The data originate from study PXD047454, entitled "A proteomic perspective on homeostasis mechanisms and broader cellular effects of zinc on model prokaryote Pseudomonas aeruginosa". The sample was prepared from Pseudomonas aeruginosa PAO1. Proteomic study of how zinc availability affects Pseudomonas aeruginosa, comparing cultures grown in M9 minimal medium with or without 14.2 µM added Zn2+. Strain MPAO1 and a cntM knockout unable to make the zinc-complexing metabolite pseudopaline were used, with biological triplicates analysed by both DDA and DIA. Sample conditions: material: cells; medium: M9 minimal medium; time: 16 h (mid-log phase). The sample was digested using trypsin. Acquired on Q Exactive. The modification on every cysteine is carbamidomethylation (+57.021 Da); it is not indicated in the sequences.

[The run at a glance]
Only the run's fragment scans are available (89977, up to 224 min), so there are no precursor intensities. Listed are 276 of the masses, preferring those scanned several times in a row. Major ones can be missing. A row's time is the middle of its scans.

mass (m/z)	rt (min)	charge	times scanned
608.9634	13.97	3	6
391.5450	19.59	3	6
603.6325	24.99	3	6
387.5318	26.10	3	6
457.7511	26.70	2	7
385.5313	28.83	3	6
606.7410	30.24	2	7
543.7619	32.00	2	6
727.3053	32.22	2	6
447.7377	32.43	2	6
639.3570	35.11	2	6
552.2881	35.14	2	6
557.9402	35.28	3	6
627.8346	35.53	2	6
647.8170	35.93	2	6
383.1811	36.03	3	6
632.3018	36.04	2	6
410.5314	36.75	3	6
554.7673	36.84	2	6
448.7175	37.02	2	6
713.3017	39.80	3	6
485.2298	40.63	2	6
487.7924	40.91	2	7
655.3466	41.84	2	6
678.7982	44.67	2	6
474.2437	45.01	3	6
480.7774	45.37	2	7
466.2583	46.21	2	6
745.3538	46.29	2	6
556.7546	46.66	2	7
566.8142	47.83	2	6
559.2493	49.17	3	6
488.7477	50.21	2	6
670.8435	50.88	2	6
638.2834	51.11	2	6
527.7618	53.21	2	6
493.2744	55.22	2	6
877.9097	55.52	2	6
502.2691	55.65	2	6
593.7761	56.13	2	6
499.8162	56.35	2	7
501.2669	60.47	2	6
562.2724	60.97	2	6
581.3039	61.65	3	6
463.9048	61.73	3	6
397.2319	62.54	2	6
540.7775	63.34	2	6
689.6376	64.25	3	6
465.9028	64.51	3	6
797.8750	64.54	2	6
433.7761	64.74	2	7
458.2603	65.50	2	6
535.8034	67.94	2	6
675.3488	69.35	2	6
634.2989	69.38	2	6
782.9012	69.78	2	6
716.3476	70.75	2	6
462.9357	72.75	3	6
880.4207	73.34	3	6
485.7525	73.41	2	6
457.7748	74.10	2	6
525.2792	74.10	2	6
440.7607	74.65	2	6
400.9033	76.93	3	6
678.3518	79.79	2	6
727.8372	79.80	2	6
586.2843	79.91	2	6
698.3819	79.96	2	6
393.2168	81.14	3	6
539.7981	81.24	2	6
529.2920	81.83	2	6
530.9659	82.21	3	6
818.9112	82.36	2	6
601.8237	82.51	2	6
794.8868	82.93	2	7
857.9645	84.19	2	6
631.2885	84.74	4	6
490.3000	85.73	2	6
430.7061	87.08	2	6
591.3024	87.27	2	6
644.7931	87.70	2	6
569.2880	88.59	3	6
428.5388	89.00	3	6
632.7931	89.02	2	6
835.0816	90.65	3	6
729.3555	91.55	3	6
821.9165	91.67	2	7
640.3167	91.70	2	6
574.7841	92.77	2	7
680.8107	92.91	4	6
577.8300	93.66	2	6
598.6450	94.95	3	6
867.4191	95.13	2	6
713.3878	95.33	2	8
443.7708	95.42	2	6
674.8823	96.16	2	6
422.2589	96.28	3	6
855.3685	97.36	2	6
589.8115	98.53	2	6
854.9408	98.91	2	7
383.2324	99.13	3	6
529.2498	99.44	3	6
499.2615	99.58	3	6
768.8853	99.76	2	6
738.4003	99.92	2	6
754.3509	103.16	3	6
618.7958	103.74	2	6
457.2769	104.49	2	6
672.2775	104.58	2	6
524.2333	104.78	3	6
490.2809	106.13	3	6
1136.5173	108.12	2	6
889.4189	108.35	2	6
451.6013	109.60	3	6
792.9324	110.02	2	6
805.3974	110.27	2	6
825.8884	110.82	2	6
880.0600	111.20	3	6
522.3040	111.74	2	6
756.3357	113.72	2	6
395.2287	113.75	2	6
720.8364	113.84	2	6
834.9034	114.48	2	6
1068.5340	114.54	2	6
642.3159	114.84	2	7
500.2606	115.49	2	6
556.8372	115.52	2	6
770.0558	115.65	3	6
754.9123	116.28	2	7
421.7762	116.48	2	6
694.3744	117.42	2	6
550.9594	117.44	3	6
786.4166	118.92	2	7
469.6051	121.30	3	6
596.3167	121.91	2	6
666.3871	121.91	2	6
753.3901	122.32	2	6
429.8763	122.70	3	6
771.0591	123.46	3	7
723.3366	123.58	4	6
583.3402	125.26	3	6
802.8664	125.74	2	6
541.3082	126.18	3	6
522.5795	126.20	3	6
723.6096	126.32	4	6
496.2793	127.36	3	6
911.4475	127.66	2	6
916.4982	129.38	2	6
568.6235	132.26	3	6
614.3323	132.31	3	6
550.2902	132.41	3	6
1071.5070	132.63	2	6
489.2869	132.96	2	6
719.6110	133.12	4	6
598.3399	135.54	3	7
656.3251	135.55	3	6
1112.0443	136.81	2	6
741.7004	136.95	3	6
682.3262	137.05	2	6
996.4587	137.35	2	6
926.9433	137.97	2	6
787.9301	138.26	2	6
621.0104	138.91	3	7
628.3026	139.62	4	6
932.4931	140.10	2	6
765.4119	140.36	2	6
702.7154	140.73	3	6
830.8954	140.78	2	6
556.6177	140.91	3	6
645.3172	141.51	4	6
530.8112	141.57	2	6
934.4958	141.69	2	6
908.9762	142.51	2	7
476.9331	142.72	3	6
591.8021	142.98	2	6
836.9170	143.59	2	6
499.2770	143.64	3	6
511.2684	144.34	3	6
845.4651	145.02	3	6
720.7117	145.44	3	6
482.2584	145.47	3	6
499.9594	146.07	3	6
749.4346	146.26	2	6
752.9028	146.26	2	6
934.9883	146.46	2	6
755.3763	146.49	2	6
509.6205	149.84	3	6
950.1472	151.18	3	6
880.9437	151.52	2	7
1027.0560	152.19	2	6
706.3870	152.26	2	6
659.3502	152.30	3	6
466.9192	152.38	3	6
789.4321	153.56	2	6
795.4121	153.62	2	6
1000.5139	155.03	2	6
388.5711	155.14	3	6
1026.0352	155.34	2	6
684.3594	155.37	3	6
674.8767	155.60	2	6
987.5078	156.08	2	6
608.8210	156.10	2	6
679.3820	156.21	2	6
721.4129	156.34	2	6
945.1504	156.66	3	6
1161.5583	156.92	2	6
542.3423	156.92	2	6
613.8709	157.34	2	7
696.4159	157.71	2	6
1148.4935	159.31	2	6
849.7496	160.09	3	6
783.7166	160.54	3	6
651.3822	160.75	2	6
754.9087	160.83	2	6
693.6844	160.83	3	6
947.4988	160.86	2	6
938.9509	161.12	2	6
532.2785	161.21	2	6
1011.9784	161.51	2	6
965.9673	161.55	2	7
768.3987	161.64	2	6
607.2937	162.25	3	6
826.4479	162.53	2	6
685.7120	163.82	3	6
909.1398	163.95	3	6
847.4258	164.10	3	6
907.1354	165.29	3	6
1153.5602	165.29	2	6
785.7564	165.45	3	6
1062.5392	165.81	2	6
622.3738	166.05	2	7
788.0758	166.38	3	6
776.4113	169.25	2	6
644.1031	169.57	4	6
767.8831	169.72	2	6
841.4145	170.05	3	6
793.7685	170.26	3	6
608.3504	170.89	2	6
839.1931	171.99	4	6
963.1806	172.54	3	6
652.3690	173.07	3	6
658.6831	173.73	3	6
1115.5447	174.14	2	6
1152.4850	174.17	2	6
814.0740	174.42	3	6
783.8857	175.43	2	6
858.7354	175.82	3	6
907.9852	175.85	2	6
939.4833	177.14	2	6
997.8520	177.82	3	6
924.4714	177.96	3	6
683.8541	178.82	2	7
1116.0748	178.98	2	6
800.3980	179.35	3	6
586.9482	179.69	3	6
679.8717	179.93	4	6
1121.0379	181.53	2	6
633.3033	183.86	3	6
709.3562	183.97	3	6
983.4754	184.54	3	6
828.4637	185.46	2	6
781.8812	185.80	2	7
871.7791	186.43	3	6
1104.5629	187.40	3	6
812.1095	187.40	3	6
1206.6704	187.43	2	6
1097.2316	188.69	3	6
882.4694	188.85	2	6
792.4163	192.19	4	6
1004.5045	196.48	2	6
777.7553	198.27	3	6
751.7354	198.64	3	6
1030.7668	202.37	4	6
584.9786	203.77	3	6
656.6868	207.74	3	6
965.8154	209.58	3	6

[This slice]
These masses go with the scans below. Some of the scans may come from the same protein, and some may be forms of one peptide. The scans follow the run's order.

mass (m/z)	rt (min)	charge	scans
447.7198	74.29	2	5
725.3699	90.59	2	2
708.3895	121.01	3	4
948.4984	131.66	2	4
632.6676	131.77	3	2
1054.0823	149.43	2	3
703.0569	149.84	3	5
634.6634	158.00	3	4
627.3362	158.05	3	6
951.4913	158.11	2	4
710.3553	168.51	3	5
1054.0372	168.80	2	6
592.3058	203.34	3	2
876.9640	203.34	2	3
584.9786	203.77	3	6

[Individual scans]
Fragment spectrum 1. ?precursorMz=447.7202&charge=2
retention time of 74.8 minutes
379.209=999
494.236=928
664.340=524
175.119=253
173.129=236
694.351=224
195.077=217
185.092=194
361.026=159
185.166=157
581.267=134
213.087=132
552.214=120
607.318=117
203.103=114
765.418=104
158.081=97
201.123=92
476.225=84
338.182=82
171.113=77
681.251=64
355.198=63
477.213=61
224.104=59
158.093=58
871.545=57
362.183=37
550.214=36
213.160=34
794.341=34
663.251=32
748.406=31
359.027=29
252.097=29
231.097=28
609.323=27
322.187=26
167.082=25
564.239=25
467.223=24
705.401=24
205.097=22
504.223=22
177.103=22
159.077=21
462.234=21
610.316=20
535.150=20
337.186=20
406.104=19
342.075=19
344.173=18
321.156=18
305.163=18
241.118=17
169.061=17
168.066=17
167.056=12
Likeliest peptide: ETGLDGFR
ID confidence: 99%
Ion assignments:
y1-NH3+	158.093
int. TG	159.077
int. GL	171.113
y1+	175.119
int. GF-CO	177.103
a2+	203.103
int. GF	205.097
b2-H2O+	213.087
b2+	231.097
y2-NH3+	305.163
y2+	322.187
y3-NH3+	362.183
y3+	379.209
y4-H2O+	476.225
y4-NH3+	477.213
y4+	494.236
y5+	607.318
y6+	664.340

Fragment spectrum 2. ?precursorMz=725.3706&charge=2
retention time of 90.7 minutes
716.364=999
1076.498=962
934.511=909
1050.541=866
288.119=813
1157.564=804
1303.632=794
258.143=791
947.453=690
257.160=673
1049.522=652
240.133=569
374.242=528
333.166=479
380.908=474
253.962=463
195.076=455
Likeliest peptide: ETGLDGFRAEVQK
ID confidence: 99%
Ion assignments:
y2-H2O+	257.160
y2-NH3+	258.143
b3+	288.119
y3+	374.242
precursor-H2O++	716.364
y8+	934.511
b9+	947.453
y9+	1049.522
b10+	1076.498
b11-H2O+	1157.564
b12+	1303.632

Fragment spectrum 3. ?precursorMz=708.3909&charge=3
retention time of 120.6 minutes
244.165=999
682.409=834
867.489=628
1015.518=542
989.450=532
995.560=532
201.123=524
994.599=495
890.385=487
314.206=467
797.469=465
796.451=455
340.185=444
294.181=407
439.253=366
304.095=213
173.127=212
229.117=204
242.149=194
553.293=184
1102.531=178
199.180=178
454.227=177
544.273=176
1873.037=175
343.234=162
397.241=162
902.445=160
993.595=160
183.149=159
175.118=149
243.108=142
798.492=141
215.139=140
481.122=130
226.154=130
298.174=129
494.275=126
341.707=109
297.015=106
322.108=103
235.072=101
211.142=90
Likeliest peptide: VKNQVM[Oxidation]EGLLQANPIEVPK
ID confidence: 90%
Ion assignments:
b2-NH3+	211.142
y2-H2O+	226.154
y2+	244.165
int. PIE	340.185
y6++	341.707
y3+	343.234
int. PIEV	439.253
int. NPIE	454.227
y6+	682.409
y7+	796.451
y8+	867.489
b8+	902.445
y9+	995.560
b9+	1015.518

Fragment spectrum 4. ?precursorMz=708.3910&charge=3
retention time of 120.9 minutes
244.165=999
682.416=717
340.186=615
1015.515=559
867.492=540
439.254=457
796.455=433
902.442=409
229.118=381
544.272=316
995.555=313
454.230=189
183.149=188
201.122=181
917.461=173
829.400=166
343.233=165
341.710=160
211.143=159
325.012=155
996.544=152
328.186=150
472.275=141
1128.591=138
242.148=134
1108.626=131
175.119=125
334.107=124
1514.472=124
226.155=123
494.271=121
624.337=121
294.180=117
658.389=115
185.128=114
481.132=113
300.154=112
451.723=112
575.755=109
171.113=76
The same precursor as scan 3 and at about the same time. The peaks in common include that scan's b9+, y2+, y3+, y6+, y6++, y7+, y8+ and y9+.
Likeliest peptide: VKNQVM[Oxidation]EGLLQANPIEVPK
ID confidence: 99%
Ion assignments:
int. GL	171.113
int. EV-CO	201.122
b2-NH3+	211.143
y2-H2O+	226.155
int. EV	229.118
int. LQ	242.148
y2+	244.165
int. EGL	300.154
int. M[Oxidation]EG	334.107
int. PIE	340.186
y6++	341.710
y3+	343.233
int. PIEV	439.254
b8++	451.723
int. NPIE	454.230
y4+	472.275
y6+	682.416
y7+	796.455
y8+	867.492
b8+	902.442
y9+	995.555
b9+	1015.515
y10+	1108.626

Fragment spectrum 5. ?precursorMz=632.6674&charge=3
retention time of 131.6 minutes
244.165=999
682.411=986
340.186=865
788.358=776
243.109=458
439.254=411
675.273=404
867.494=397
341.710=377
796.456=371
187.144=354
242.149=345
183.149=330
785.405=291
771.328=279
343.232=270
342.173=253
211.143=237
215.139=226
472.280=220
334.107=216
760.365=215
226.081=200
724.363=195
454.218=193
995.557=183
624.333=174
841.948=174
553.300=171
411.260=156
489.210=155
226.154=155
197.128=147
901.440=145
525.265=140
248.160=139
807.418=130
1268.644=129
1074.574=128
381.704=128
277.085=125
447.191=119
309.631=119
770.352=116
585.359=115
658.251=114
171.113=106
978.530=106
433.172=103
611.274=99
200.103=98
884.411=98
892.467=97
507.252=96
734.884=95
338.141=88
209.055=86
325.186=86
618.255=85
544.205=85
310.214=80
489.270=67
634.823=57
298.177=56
Compared with scan 3, this peptide measures about 227.17 Da lighter. Recurring here: scan 3's y2+, y3+, y6+, y6++, y7+, y8+ and y9+. Shifted by that mass: scan 3's b8+ to 675.273 (b6+ here), b9+ to 788.358 (b7+ here).
Likeliest peptide: NQVM[Oxidation]EGLLQANPIEVPK
ID confidence: 99%
Ion assignments:
int. GL	171.113
int. PI-CO	183.149
int. VP	197.128
int. QA	200.103
int. PI	211.143
b2-NH3+	226.081
y2-H2O+	226.154
int. LQ	242.149
b2+	243.109
y2+	244.165
int. M[Oxidation]E	277.085
int. NPI	325.186
int. M[Oxidation]EG	334.107
int. PIE	340.186
y6++	341.710
b3+	342.173
y3+	343.232
int. VM[Oxidation]EG	433.172
int. PIEV	439.254
int. M[Oxidation]EGL	447.191
y4+	472.280
b4+	489.210
y9-H2O++	489.270
y5+	585.359
b6-CH4SO+	611.274
b5+	618.255
b6-NH3+	658.251
b6+	675.273
y6+	682.411
b7-CH4SO+	724.363
a7+	760.365
b7-H2O+	770.352
b7-NH3+	771.328
b7+	788.358
y7+	796.456
y8+	867.494
b8-NH3+	884.411
b8+	901.440
y9-NH3+	978.530
y9+	995.557

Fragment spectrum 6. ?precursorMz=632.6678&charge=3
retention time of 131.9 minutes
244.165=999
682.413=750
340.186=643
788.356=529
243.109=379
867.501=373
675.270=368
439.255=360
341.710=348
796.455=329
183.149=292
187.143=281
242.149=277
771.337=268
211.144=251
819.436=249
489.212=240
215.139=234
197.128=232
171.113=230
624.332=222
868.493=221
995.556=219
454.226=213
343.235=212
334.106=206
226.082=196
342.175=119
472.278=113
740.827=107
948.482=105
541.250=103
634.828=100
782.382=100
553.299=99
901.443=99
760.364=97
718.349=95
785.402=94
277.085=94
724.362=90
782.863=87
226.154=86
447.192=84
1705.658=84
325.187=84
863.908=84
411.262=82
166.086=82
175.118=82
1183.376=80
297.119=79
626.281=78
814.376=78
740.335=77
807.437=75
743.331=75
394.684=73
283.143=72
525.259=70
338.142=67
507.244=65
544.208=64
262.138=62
The same precursor as scan 5 and at about the same time. The peaks in common include scan 5's y2+, y3+, y4+, y6+, y6++, y7+, y8+ and y9+.
Likeliest peptide: NQVM[Oxidation]EGLLQANPIEVPK
ID confidence: 99%
Ion assignments:
int. GL	171.113
int. PI-CO	183.149
int. VP	197.128
int. PI	211.144
b2-NH3+	226.082
y2-H2O+	226.154
int. LQ	242.149
b2+	243.109
y2+	244.165
int. M[Oxidation]E	277.085
int. NPI	325.187
int. M[Oxidation]EG	334.106
int. PIE	340.186
y6++	341.710
b3+	342.175
y3+	343.235
int. PIEV	439.255
int. M[Oxidation]EGL	447.192
int. NPIE	454.226
y4+	472.278
b4+	489.212
b6+	675.270
y6+	682.413
b7-CH4SO+	724.362
a7+	760.364
b7-NH3+	771.337
b7+	788.356
y7+	796.455
y8+	867.501
b8+	901.443
y9+	995.556

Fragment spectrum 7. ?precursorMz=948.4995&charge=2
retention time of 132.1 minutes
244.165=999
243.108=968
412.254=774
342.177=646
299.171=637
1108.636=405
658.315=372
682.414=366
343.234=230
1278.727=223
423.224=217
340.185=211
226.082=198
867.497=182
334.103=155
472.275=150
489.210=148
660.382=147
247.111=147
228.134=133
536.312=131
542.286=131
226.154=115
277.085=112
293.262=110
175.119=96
Same neutral mass as scan 6, in a different charge state and at about the same time. Shared peaks include that scan's b2+, b3+, b4+, y2+, y3+, y4+, y6+ and y8+.
Likeliest peptide: NQVM[Oxidation]EGLLQANPIEVPK
ID confidence: 99%
Ion assignments:
b2-NH3+	226.082
y2-H2O+	226.154
int. QV	228.134
b2+	243.108
y2+	244.165
int. VM[Oxidation]	247.111
int. M[Oxidation]E	277.085
int. M[Oxidation]EG	334.103
int. PIE	340.185
b3+	342.177
y3+	343.234
int. GLLQ	412.254
y4+	472.275
b4+	489.210
y6+	682.414
y8+	867.497
y10+	1108.636
y12+	1278.727

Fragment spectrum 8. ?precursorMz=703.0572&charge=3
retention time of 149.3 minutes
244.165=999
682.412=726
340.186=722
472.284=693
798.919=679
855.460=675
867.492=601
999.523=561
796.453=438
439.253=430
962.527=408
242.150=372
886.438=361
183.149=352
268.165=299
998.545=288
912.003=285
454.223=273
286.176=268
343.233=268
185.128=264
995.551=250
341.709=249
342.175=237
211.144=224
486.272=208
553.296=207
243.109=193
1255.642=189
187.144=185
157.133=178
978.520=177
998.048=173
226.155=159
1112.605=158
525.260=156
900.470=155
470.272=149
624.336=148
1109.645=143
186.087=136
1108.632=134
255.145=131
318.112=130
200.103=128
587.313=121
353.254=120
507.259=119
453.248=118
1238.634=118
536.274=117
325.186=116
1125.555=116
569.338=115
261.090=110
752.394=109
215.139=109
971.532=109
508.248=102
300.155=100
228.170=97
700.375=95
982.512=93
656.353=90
Relative to scan 3, the neutral mass is about 16.00 Da lighter. The peaks in common include scan 3's y2+, y3+, y6+, y6++, y7+, y8+ and y9+. Moved by the same mass: that scan's b8+ to 886.438, b9+ to 999.523.
Likeliest peptide: VKNQVMEGLLQANPIEVPK
ID confidence: 99%
Ion assignments:
int. AN	186.087
int. QA	200.103
b2-NH3+	211.144
y2-H2O+	226.155
b2+	228.170
int. LQ	242.150
int. NQ	243.109
y2+	244.165
int. ME	261.090
int. EGL	300.155
int. MEG	318.112
b3-NH3+	325.186
int. PIE	340.186
y6++	341.709
b6-NH3++	342.175
y3+	343.233
int. PIEV	439.253
b4-NH3+	453.248
b4+	470.272
b5+	569.338
b12++	656.353
y6+	682.412
b6+	700.375
y7+	796.453
y8+	867.492
b8+	886.438
a9+	971.532
y9-NH3+	978.520
y9+	995.551
b9+	999.523
y10+	1108.632
y10+ M+1	1109.645
b10+	1112.605
Further peaks fit a co-eluting peptide: IATLLGQRPEELTVDLSPR [z=3] - b2+ 185.128, b3+ 286.176, y4+ 472.284, y5+ 587.313, y11+ 1255.642

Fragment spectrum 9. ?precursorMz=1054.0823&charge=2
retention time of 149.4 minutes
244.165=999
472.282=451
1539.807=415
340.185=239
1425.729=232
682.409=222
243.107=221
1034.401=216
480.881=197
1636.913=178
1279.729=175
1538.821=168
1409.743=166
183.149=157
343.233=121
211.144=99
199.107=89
Same neutral mass as scan 8, in a different charge state and at about the same time. Recurring here: that scan's y2+, y3+ and y6+.
Likeliest peptide: VKNQVMEGLLQANPIEVPK
ID confidence: 90%
Ion assignments:
b2-NH3+	211.144
int. NQ	243.107
y2+	244.165
int. PIE	340.185
y3+	343.233
y4+	472.282
y6+	682.409
b13+	1425.729
y14+	1538.821

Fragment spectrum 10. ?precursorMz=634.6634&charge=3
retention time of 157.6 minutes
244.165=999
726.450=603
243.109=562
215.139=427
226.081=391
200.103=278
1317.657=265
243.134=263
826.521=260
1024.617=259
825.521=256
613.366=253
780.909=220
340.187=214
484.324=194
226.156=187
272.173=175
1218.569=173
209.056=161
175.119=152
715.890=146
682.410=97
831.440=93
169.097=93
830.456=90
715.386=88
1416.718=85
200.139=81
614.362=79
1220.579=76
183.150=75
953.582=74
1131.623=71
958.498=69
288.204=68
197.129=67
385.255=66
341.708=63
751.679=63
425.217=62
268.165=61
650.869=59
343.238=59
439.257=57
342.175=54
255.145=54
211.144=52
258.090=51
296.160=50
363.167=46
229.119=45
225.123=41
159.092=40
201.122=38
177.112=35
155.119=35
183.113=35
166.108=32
Likeliest peptide: NQVMEGLLQANPIEVPK and a sodium ion in place of a proton (+21.982 Da), position not fixed by the fragments
ID confidence: 40%
Ion assignments:
b2-NH3+	226.081
y2-H2O+	226.156
b2+	243.109
y2+	244.165
int. PIE	340.187
y6++	341.708
b3+	342.175
y3+	343.238
int. PIEV	439.257
y6+	682.410
y13++	715.386
y13++ M+1	715.890
y14++	780.909
y15++	830.456
b11+	1220.579

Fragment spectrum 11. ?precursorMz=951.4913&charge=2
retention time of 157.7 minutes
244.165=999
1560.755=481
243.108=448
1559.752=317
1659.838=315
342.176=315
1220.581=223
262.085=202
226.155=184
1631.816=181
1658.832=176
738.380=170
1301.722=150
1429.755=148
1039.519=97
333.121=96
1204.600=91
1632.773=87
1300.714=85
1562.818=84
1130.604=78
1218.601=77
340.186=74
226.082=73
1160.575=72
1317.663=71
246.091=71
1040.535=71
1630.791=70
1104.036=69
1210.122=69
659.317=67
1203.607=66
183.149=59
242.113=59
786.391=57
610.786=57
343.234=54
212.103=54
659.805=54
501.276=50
Likeliest peptide: NQVMEGLLQANPIEVPK + a sodium ion in place of a proton (+21.982 Da) (site open)
ID confidence: 40%
Ion assignments:
int. NP	212.103
b2-NH3+	226.082
y2-H2O+	226.155
b2+	243.108
y2+	244.165
b3+	342.176
y3+	343.234
y10+	1130.604
y12+	1300.714
y13+	1429.755
b14+	1559.752
b14+ M+1	1560.755
b15+	1658.832
b15+ M+1	1659.838

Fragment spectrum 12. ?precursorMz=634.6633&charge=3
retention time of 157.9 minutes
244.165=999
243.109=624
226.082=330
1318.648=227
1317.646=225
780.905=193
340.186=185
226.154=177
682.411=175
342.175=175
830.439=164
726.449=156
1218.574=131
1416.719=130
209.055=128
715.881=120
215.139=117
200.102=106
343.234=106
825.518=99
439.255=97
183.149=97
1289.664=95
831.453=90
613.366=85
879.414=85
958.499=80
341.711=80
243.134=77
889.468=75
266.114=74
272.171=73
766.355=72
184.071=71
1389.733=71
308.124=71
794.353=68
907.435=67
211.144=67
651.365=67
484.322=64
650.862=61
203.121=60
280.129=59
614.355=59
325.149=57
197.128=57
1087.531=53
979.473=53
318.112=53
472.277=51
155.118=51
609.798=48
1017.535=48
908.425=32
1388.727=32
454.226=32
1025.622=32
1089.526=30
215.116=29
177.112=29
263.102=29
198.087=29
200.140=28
Compared with scan 7, the neutral mass is about 5.98 Da heavier. The peaks in common include scan 7's b2+, b3+, y2+, y3+, y4+ and y6+.
Likeliest peptide: NQVMEGLLQANPIEVPK with a sodium ion in place of a proton (+21.982 Da) (unlocalised)
ID confidence: 90%
Ion assignments:
int. PI-CO	183.149
int. VP	197.128
int. QA	200.102
int. E[Cation:Na]G	209.055
int. PI	211.144
a2+	215.116
int. IE-CO	215.139
b2-NH3+	226.082
y2-H2O+	226.154
b2+	243.109
int. IE	243.134
y2+	244.165
b3-NH3+	325.149
int. PIE	340.186
y6++	341.711
b3+	342.175
y3+	343.234
int. PIEV	439.255
int. NPIE	454.226
y4+	472.277
y6+	682.411
a7+	766.355
y14++	780.905
b7+	794.353
y15++	830.439
b8+	907.435

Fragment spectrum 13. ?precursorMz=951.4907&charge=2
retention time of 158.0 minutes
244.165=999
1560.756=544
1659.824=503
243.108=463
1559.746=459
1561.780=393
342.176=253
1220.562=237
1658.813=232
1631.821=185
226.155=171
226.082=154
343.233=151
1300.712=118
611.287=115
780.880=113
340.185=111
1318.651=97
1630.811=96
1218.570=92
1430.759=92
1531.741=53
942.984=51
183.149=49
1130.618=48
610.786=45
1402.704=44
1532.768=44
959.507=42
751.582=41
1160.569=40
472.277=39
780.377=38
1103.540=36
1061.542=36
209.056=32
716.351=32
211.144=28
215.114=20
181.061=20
Same neutral mass and time as scan 12, whose b2+, b3+, y2+, y3+ and y4+ are here too. So it is probably the same peptide, though this scan can't settle it alone.
Likeliest peptide: no peptide assigned

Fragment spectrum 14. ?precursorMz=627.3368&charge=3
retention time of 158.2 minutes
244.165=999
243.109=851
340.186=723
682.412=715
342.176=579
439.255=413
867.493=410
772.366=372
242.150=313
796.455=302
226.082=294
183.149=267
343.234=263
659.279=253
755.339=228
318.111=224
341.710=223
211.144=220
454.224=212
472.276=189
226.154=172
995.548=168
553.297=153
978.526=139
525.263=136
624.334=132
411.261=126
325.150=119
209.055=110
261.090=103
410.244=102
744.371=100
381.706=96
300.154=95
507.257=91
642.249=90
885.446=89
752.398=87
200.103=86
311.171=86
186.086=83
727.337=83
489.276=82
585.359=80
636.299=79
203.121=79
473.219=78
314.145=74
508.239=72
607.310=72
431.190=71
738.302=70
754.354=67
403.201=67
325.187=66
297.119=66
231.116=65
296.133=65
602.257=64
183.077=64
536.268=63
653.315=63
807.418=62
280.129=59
Compared with scan 5, this peptide measures about 15.99 Da lighter. Recurring here: scan 5's y3+, y4+, y5+, y6+, y6++, y7+, y8+ and y9+. Moved by the same mass: scan 5's b4+ to 473.219, b5+ to 602.257, b6+ to 659.279, b7+ to 772.366, b8+ to 885.446.
Likeliest peptide: NQVMEGLLQANPIEVPK
ID confidence: 99%
Ion assignments:
int. PI-CO	183.149
int. AN	186.086
int. QA	200.103
int. VM-CO	203.121
int. PI	211.144
b2-NH3+	226.082
y2-H2O+	226.154
int. VM	231.116
int. LQ	242.150
b2+	243.109
y2+	244.165
int. ME	261.090
int. EGL	300.154
int. QAN	314.145
int. MEG	318.111
b3-NH3+	325.150
int. NPI	325.187
int. PIE	340.186
y6++	341.710
b3+	342.176
y3+	343.234
int. PIEV	439.255
y4+	472.276
b4+	473.219
y9-H2O++	489.276
y5+	585.359
b5+	602.257
b6-NH3+	642.249
b6+	659.279
y6+	682.412
a7+	744.371
b7-H2O+	754.354
b7-NH3+	755.339
b7+	772.366
y7+	796.455
y8+	867.493
b8+	885.446
y9-NH3+	978.526
y9+	995.548

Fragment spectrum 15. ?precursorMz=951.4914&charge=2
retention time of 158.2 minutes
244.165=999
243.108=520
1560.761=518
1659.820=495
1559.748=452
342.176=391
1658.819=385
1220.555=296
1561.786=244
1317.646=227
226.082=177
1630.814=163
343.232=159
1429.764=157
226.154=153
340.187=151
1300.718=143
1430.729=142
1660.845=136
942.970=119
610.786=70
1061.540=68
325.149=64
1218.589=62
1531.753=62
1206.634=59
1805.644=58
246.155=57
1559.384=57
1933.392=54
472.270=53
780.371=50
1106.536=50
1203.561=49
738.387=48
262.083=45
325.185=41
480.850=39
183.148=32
The same neutral mass as scan 12, at another charge and at about the same time. Recurring here: that scan's b2+, b3+, y2+, y3+ and y4+.
Likeliest peptide: NQVMEGLLQANPIEVPK + a sodium ion in place of a proton (+21.982 Da) (site open)
ID confidence: 90%
Ion assignments:
b2-NH3+	226.082
y2-H2O+	226.154
b2+	243.108
y2+	244.165
b3-NH3+	325.149
int. NPI	325.185
int. PIE	340.187
b3+	342.176
y3+	343.232
y4+	472.270
precursor-NH3++	942.970
b10+	1106.536
b11-NH3+	1203.561
b11+	1220.555
b12+	1317.646
y13+	1429.764
b13+	1430.729
a14+	1531.753
b14+	1559.748
b14+ M+1	1560.761
a15+	1630.814
b15+	1658.819
b15+ M+1	1659.820

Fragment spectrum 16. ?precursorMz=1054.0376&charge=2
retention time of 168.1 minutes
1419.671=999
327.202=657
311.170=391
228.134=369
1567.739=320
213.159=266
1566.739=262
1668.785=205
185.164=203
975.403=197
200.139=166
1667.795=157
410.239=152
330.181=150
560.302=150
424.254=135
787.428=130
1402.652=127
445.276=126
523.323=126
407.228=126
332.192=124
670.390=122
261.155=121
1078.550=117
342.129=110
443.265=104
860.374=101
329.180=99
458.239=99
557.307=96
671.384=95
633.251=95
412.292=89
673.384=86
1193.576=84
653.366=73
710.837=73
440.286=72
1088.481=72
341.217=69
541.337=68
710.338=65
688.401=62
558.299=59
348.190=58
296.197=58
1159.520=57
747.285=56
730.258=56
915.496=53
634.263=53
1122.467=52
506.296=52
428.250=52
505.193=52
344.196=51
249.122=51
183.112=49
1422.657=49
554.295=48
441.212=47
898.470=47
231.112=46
Likeliest peptide: VLNLTFPEDYQNLDLANK
ID confidence: 99%
Ion assignments:
a2+	185.164
int. LN-CO	200.139
b2+	213.159
int. LN	228.134
int. TF-H2O	231.112
int. TF	249.122
y2+	261.155
int. NLT-H2O	311.170
b3+	327.202
int. NLT	329.180
y3+	332.192
int. LNL	341.217
int. PED	342.129
a4+	412.292
y4-NH3+	428.250
b4+	440.286
y4+	445.276
int. PEDY	505.193
b5-H2O+	523.323
b5+	541.337
y5+	560.302
int. PEDYQ	633.251
b6-H2O+	670.390
y6+	673.384
b6+	688.401
y12++	710.338
y12++ M+1	710.837
y7+	787.428
y8+	915.496
y9+	1078.550
y10+	1193.576
y12-NH3+	1402.652
y12+	1419.671
y13+	1566.739
y13+ M+1	1567.739
y14+	1667.795
y14+ M+1	1668.785

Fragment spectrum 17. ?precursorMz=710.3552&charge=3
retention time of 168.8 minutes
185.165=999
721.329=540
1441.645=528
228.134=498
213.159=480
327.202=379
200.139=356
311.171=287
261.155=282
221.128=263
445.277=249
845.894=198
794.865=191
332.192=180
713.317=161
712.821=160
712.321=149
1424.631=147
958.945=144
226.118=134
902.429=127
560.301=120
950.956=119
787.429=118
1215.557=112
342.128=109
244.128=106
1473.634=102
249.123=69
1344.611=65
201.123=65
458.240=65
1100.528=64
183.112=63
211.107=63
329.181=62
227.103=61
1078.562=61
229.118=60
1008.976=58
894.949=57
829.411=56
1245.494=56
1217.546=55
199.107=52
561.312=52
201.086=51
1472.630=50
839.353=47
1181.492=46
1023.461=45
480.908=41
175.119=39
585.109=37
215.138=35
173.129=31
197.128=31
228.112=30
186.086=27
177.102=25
Compared with scan 16, this peptide measures about 21.98 Da heavier. Shared peaks include scan 16's b2+, b3+, y2+, y3+, y4+, y5+ and y7+. Shifted by that mass, divided by the ion's charge: that scan's y10+ to 1215.557, y12+ to 1441.645, y12++ to 721.329.
Likeliest peptide: VLNLTFPEDYQNLDLANK, carrying a sodium ion in place of a proton (+21.982 Da) at an undetermined site
ID confidence: 90%
Ion assignments:
a2+	185.165
int. AN	186.086
int. LT-H2O	197.128
int. PE-CO	199.107
int. LN-CO	200.139
int. LD-CO	201.123
b2+	213.159
int. LT	215.138
int. TF-CO	221.128
int. PE	227.103
int. LN	228.134
int. LD	229.118
y2-NH3+	244.128
int. TF	249.123
y2+	261.155
int. NLT-H2O	311.171
b3+	327.202
int. NLT	329.181
y3+	332.192
y4+	445.277
y5+	560.301
y12-H2O++	712.321
y12-NH3++	712.821
y12-NH3++ M+1	713.317
y12++	721.329
y7+	787.429
y13++	794.865
y16++	958.945
y10+	1215.557
y11+	1344.611
y12-NH3+	1424.631
y12+	1441.645

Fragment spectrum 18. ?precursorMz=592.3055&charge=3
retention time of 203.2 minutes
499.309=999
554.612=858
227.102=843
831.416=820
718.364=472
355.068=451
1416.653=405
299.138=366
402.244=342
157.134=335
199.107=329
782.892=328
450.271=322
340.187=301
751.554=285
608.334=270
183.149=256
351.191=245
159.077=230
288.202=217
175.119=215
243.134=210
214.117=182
Likeliest peptide: LPELNEEFFALFGVK with a sodium ion in place of a proton (+21.982 Da); the site is not settled
ID confidence: 40%
Ion assignments:
a2+	183.149
b3+	340.187
y4+	450.271
y14+++	554.612
y12++	718.364
y13++	782.892
y14++	831.416

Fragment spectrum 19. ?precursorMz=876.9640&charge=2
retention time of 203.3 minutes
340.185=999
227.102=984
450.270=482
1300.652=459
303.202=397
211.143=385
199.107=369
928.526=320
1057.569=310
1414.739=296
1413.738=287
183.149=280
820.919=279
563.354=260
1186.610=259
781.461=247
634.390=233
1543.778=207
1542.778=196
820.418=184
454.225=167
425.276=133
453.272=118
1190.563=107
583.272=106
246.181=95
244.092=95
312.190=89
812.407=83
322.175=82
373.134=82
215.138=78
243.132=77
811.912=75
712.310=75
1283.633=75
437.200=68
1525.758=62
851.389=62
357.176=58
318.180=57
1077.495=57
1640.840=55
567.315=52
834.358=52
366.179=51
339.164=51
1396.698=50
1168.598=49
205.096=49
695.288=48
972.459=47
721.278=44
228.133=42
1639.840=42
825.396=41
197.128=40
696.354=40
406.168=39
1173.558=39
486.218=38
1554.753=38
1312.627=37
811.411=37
Likeliest peptide: LPELNEEFFALFGVK
ID confidence: 99%
Ion assignments:
a2+	183.149
int. PE-CO	199.107
int. FG	205.096
b2+	211.143
int. EL-CO	215.138
int. PE	227.102
int. LN	228.133
int. EL	243.132
int. NE	244.092
y2+	246.181
y3+	303.202
a3+	312.190
int. LFG	318.180
b3-H2O+	322.175
int. ELN-H2O	339.164
b3+	340.185
int. ELN	357.176
int. FFA	366.179
int. NEE	373.134
a4+	425.276
y4+	450.270
b4+	453.272
int. PELN	454.225
int. ELNE	486.218
y5+	563.354
b5+	567.315
int. PELNE	583.272
y6+	634.390
b6+	696.354
int. PELNEE	712.310
y7+	781.461
y14-H2O++	811.411
y14-NH3++	811.912
y14-NH3++ M+1	812.407
y14++	820.418
y14++ M+1	820.919
b7+	825.396
y8+	928.526
b8+	972.459
y9+	1057.569
y10-H2O+	1168.598
y10+	1186.610
b10+	1190.563
y11-NH3+	1283.633
y11+	1300.652
y12-NH3+	1396.698
y12+	1413.738
y12+ M+1	1414.739
y13-NH3+	1525.758
y13+	1542.778
y13+ M+1	1543.778
y14+	1639.840
y14+ M+1	1640.840

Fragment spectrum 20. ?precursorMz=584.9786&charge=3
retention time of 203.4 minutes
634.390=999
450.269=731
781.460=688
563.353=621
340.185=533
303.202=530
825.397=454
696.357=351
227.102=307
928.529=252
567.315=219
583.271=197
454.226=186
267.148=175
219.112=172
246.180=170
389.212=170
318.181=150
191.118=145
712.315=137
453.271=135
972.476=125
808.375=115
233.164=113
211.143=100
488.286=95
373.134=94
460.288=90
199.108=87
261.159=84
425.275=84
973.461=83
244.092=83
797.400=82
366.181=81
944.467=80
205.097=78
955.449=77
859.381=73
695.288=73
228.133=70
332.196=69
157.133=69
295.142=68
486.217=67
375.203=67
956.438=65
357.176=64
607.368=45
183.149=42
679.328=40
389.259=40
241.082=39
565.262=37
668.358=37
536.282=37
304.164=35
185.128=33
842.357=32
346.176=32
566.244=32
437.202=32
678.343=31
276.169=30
Same neutral mass as scan 19, in a different charge state and at about the same time. Recurring here: scan 19's b7+, y2+, y3+, y4+, y5+, y6+, y7+ and y8+.
Likeliest peptide: LPELNEEFFALFGVK
ID confidence: 98%
Ion assignments:
int. AL-CO	157.133
a2+	183.149
int. AL	185.128
int. FA-CO	191.118
int. PE-CO	199.108
int. FG	205.097
b2+	211.143
int. FA	219.112
int. PE	227.102
int. LN	228.133
int. LF-CO	233.164
int. NE	244.092
y2+	246.180
int. LF	261.159
int. FF-CO	267.148
int. FF	295.142
y3+	303.202
int. FGV	304.164
int. LFG	318.181
int. FAL	332.196
b3+	340.185
int. ELN	357.176
int. FFA	366.181
int. NEE	373.134
a4+	425.275
y4+	450.269
b4+	453.271
int. PELN	454.226
int. ELNE	486.217
y5+	563.353
b5+	567.315
int. PELNE	583.271
y6+	634.390
a6+	668.358
b6-H2O+	678.343
b6-NH3+	679.328
b6+	696.357
int. PELNEE	712.315
y7+	781.460
a7+	797.400
b7-NH3+	808.375
b7+	825.397
y8+	928.529

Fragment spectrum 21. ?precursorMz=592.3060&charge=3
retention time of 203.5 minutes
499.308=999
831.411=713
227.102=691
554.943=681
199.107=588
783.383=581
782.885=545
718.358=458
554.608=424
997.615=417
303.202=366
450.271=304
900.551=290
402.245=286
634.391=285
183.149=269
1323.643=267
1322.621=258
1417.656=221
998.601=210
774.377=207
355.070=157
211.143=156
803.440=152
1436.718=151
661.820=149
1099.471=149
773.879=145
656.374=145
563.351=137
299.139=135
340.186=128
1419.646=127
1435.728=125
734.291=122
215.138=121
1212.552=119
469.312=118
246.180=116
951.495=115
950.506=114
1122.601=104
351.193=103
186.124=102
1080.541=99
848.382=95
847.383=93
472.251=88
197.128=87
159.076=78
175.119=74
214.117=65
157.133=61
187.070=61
Relative to scan 20, this peptide measures about 21.98 Da heavier. Recurring here: scan 20's b2+, b3+, y2+, y3+, y4+, y5+ and y6+. Shifted by that mass: that scan's b7+ to 847.383.
Likeliest peptide: LPELNEEFFALFGVK + a sodium ion in place of a proton (+21.982 Da) (site open)
ID confidence: 90%
Ion assignments:
a2+	183.149
b2+	211.143
y2+	246.180
y3+	303.202
b3+	340.186
y4+	450.271
y14+++	554.608
y14+++ M+1	554.943
y5+	563.351
y6+	634.391
y11++	661.820
y12++	718.358
int. PELNE[Cation:Na]E	734.291
y13-H2O++	773.879
y13-NH3++	774.377
y13++	782.885
y13++ M+1	783.383
y14++	831.411
b7+	847.383
b7+ M+1	848.382
b10+	1212.552
y12+	1435.728

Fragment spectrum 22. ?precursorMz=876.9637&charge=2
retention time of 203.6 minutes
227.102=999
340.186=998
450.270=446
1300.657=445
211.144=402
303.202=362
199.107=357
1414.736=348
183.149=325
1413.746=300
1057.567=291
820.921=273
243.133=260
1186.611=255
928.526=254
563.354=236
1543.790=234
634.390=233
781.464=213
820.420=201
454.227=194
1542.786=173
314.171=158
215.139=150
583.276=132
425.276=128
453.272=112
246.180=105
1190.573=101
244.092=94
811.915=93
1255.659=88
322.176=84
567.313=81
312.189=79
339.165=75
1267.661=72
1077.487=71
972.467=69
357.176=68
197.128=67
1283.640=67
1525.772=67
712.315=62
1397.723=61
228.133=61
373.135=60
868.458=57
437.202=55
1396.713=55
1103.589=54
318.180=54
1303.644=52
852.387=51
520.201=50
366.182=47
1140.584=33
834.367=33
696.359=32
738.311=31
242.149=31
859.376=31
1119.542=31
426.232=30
The same precursor as scan 19 and at about the same time. Shared peaks include scan 19's y7+, y8+, y9+, y10+, y11+, y12+, y13+ and y14++.
Likeliest peptide: LPELNEEFFALFGVK
ID confidence: 99%
Ion assignments:
a2+	183.149
int. PE-CO	199.107
b2+	211.144
int. EL-CO	215.139
int. PE	227.102
int. LN	228.133
int. EL	243.133
int. NE	244.092
y2+	246.180
y3+	303.202
a3+	312.189
int. LFG	318.180
b3-H2O+	322.176
int. ELN-H2O	339.165
b3+	340.186
int. ELN	357.176
int. FFA	366.182
int. NEE	373.135
a4+	425.276
y4+	450.270
b4+	453.272
int. PELN	454.227
int. NEEF	520.201
y5+	563.354
b5+	567.313
y6+	634.390
b6+	696.359
int. PELNEE	712.315
y7+	781.464
y14-NH3++	811.915
y14++	820.420
y14++ M+1	820.921
precursor-NH3++	868.458
y8+	928.526
b8+	972.467
y9+	1057.567
b9+	1119.542
y10+	1186.611
b10+	1190.573
y11-NH3+	1283.640
y11+	1300.657
b11+	1303.644
y12-NH3+	1396.713
y12-NH3+ M+1	1397.723
y12+	1413.746
y13-NH3+	1525.772
y13+	1542.786
y13+ M+1	1543.790

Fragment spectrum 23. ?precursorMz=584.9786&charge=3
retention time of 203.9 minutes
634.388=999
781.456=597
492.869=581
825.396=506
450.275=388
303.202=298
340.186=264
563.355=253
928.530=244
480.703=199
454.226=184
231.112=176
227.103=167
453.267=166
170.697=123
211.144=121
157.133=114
Same precursor as scan 20. Shared peaks include scan 20's b4+, b7+, y3+, y4+, y5+, y6+, y7+ and y8+.
Likeliest peptide: LPELNEEFFALFGVK
ID confidence: 99%
Ion assignments:
b2+	211.144
int. PE	227.103
y3+	303.202
b3+	340.186
y4+	450.275
b4+	453.267
int. PELN	454.226
y5+	563.355
y6+	634.388
y7+	781.456
b7+	825.396
y8+	928.530

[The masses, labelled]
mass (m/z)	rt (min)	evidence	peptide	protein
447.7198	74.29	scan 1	ETGLDGFR	tig
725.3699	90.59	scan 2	ETGLDGFRAEVQK	tig
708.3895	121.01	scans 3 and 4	VKNQVM[Oxidation]EGLLQANPIEVPK	tig
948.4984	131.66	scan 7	NQVM[Oxidation]EGLLQANPIEVPK	tig
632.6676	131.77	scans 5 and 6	NQVM[Oxidation]EGLLQANPIEVPK	tig
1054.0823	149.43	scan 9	VKNQVMEGLLQANPIEVPK	tig
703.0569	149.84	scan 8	VKNQVMEGLLQANPIEVPK	tig
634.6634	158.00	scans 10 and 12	NQVMEGLLQANPIEVPK with a sodium ion in place of a proton (+21.982 Da); the site is not settled	tig
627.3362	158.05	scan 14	NQVMEGLLQANPIEVPK	tig
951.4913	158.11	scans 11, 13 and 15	NQVMEGLLQANPIEVPK with a sodium ion in place of a proton (+21.982 Da); the site is not settled	tig
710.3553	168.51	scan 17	VLNLTFPEDYQNLDLANK plus a sodium ion in place of a proton (+21.982 Da), site not determined	tig
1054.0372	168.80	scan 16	VLNLTFPEDYQNLDLANK	tig
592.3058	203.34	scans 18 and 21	LPELNEEFFALFGVK and a sodium ion in place of a proton (+21.982 Da), position not fixed by the fragments	tig
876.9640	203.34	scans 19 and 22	LPELNEEFFALFGVK	tig
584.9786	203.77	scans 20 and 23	LPELNEEFFALFGVK	tig

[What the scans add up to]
- Scans 1, 2, 3, 4, 5, 6, 7, 8, 9, 12, 14, 15, 16, 17, 19, 20, 21, 22 and 23: 6 peptides of Trigger factor (tig, Q9I2U2). These scans cover residues 212-229, 245-272 and 286-304 of its 436 residues. Scans 10, 11 and 18 may belong here too.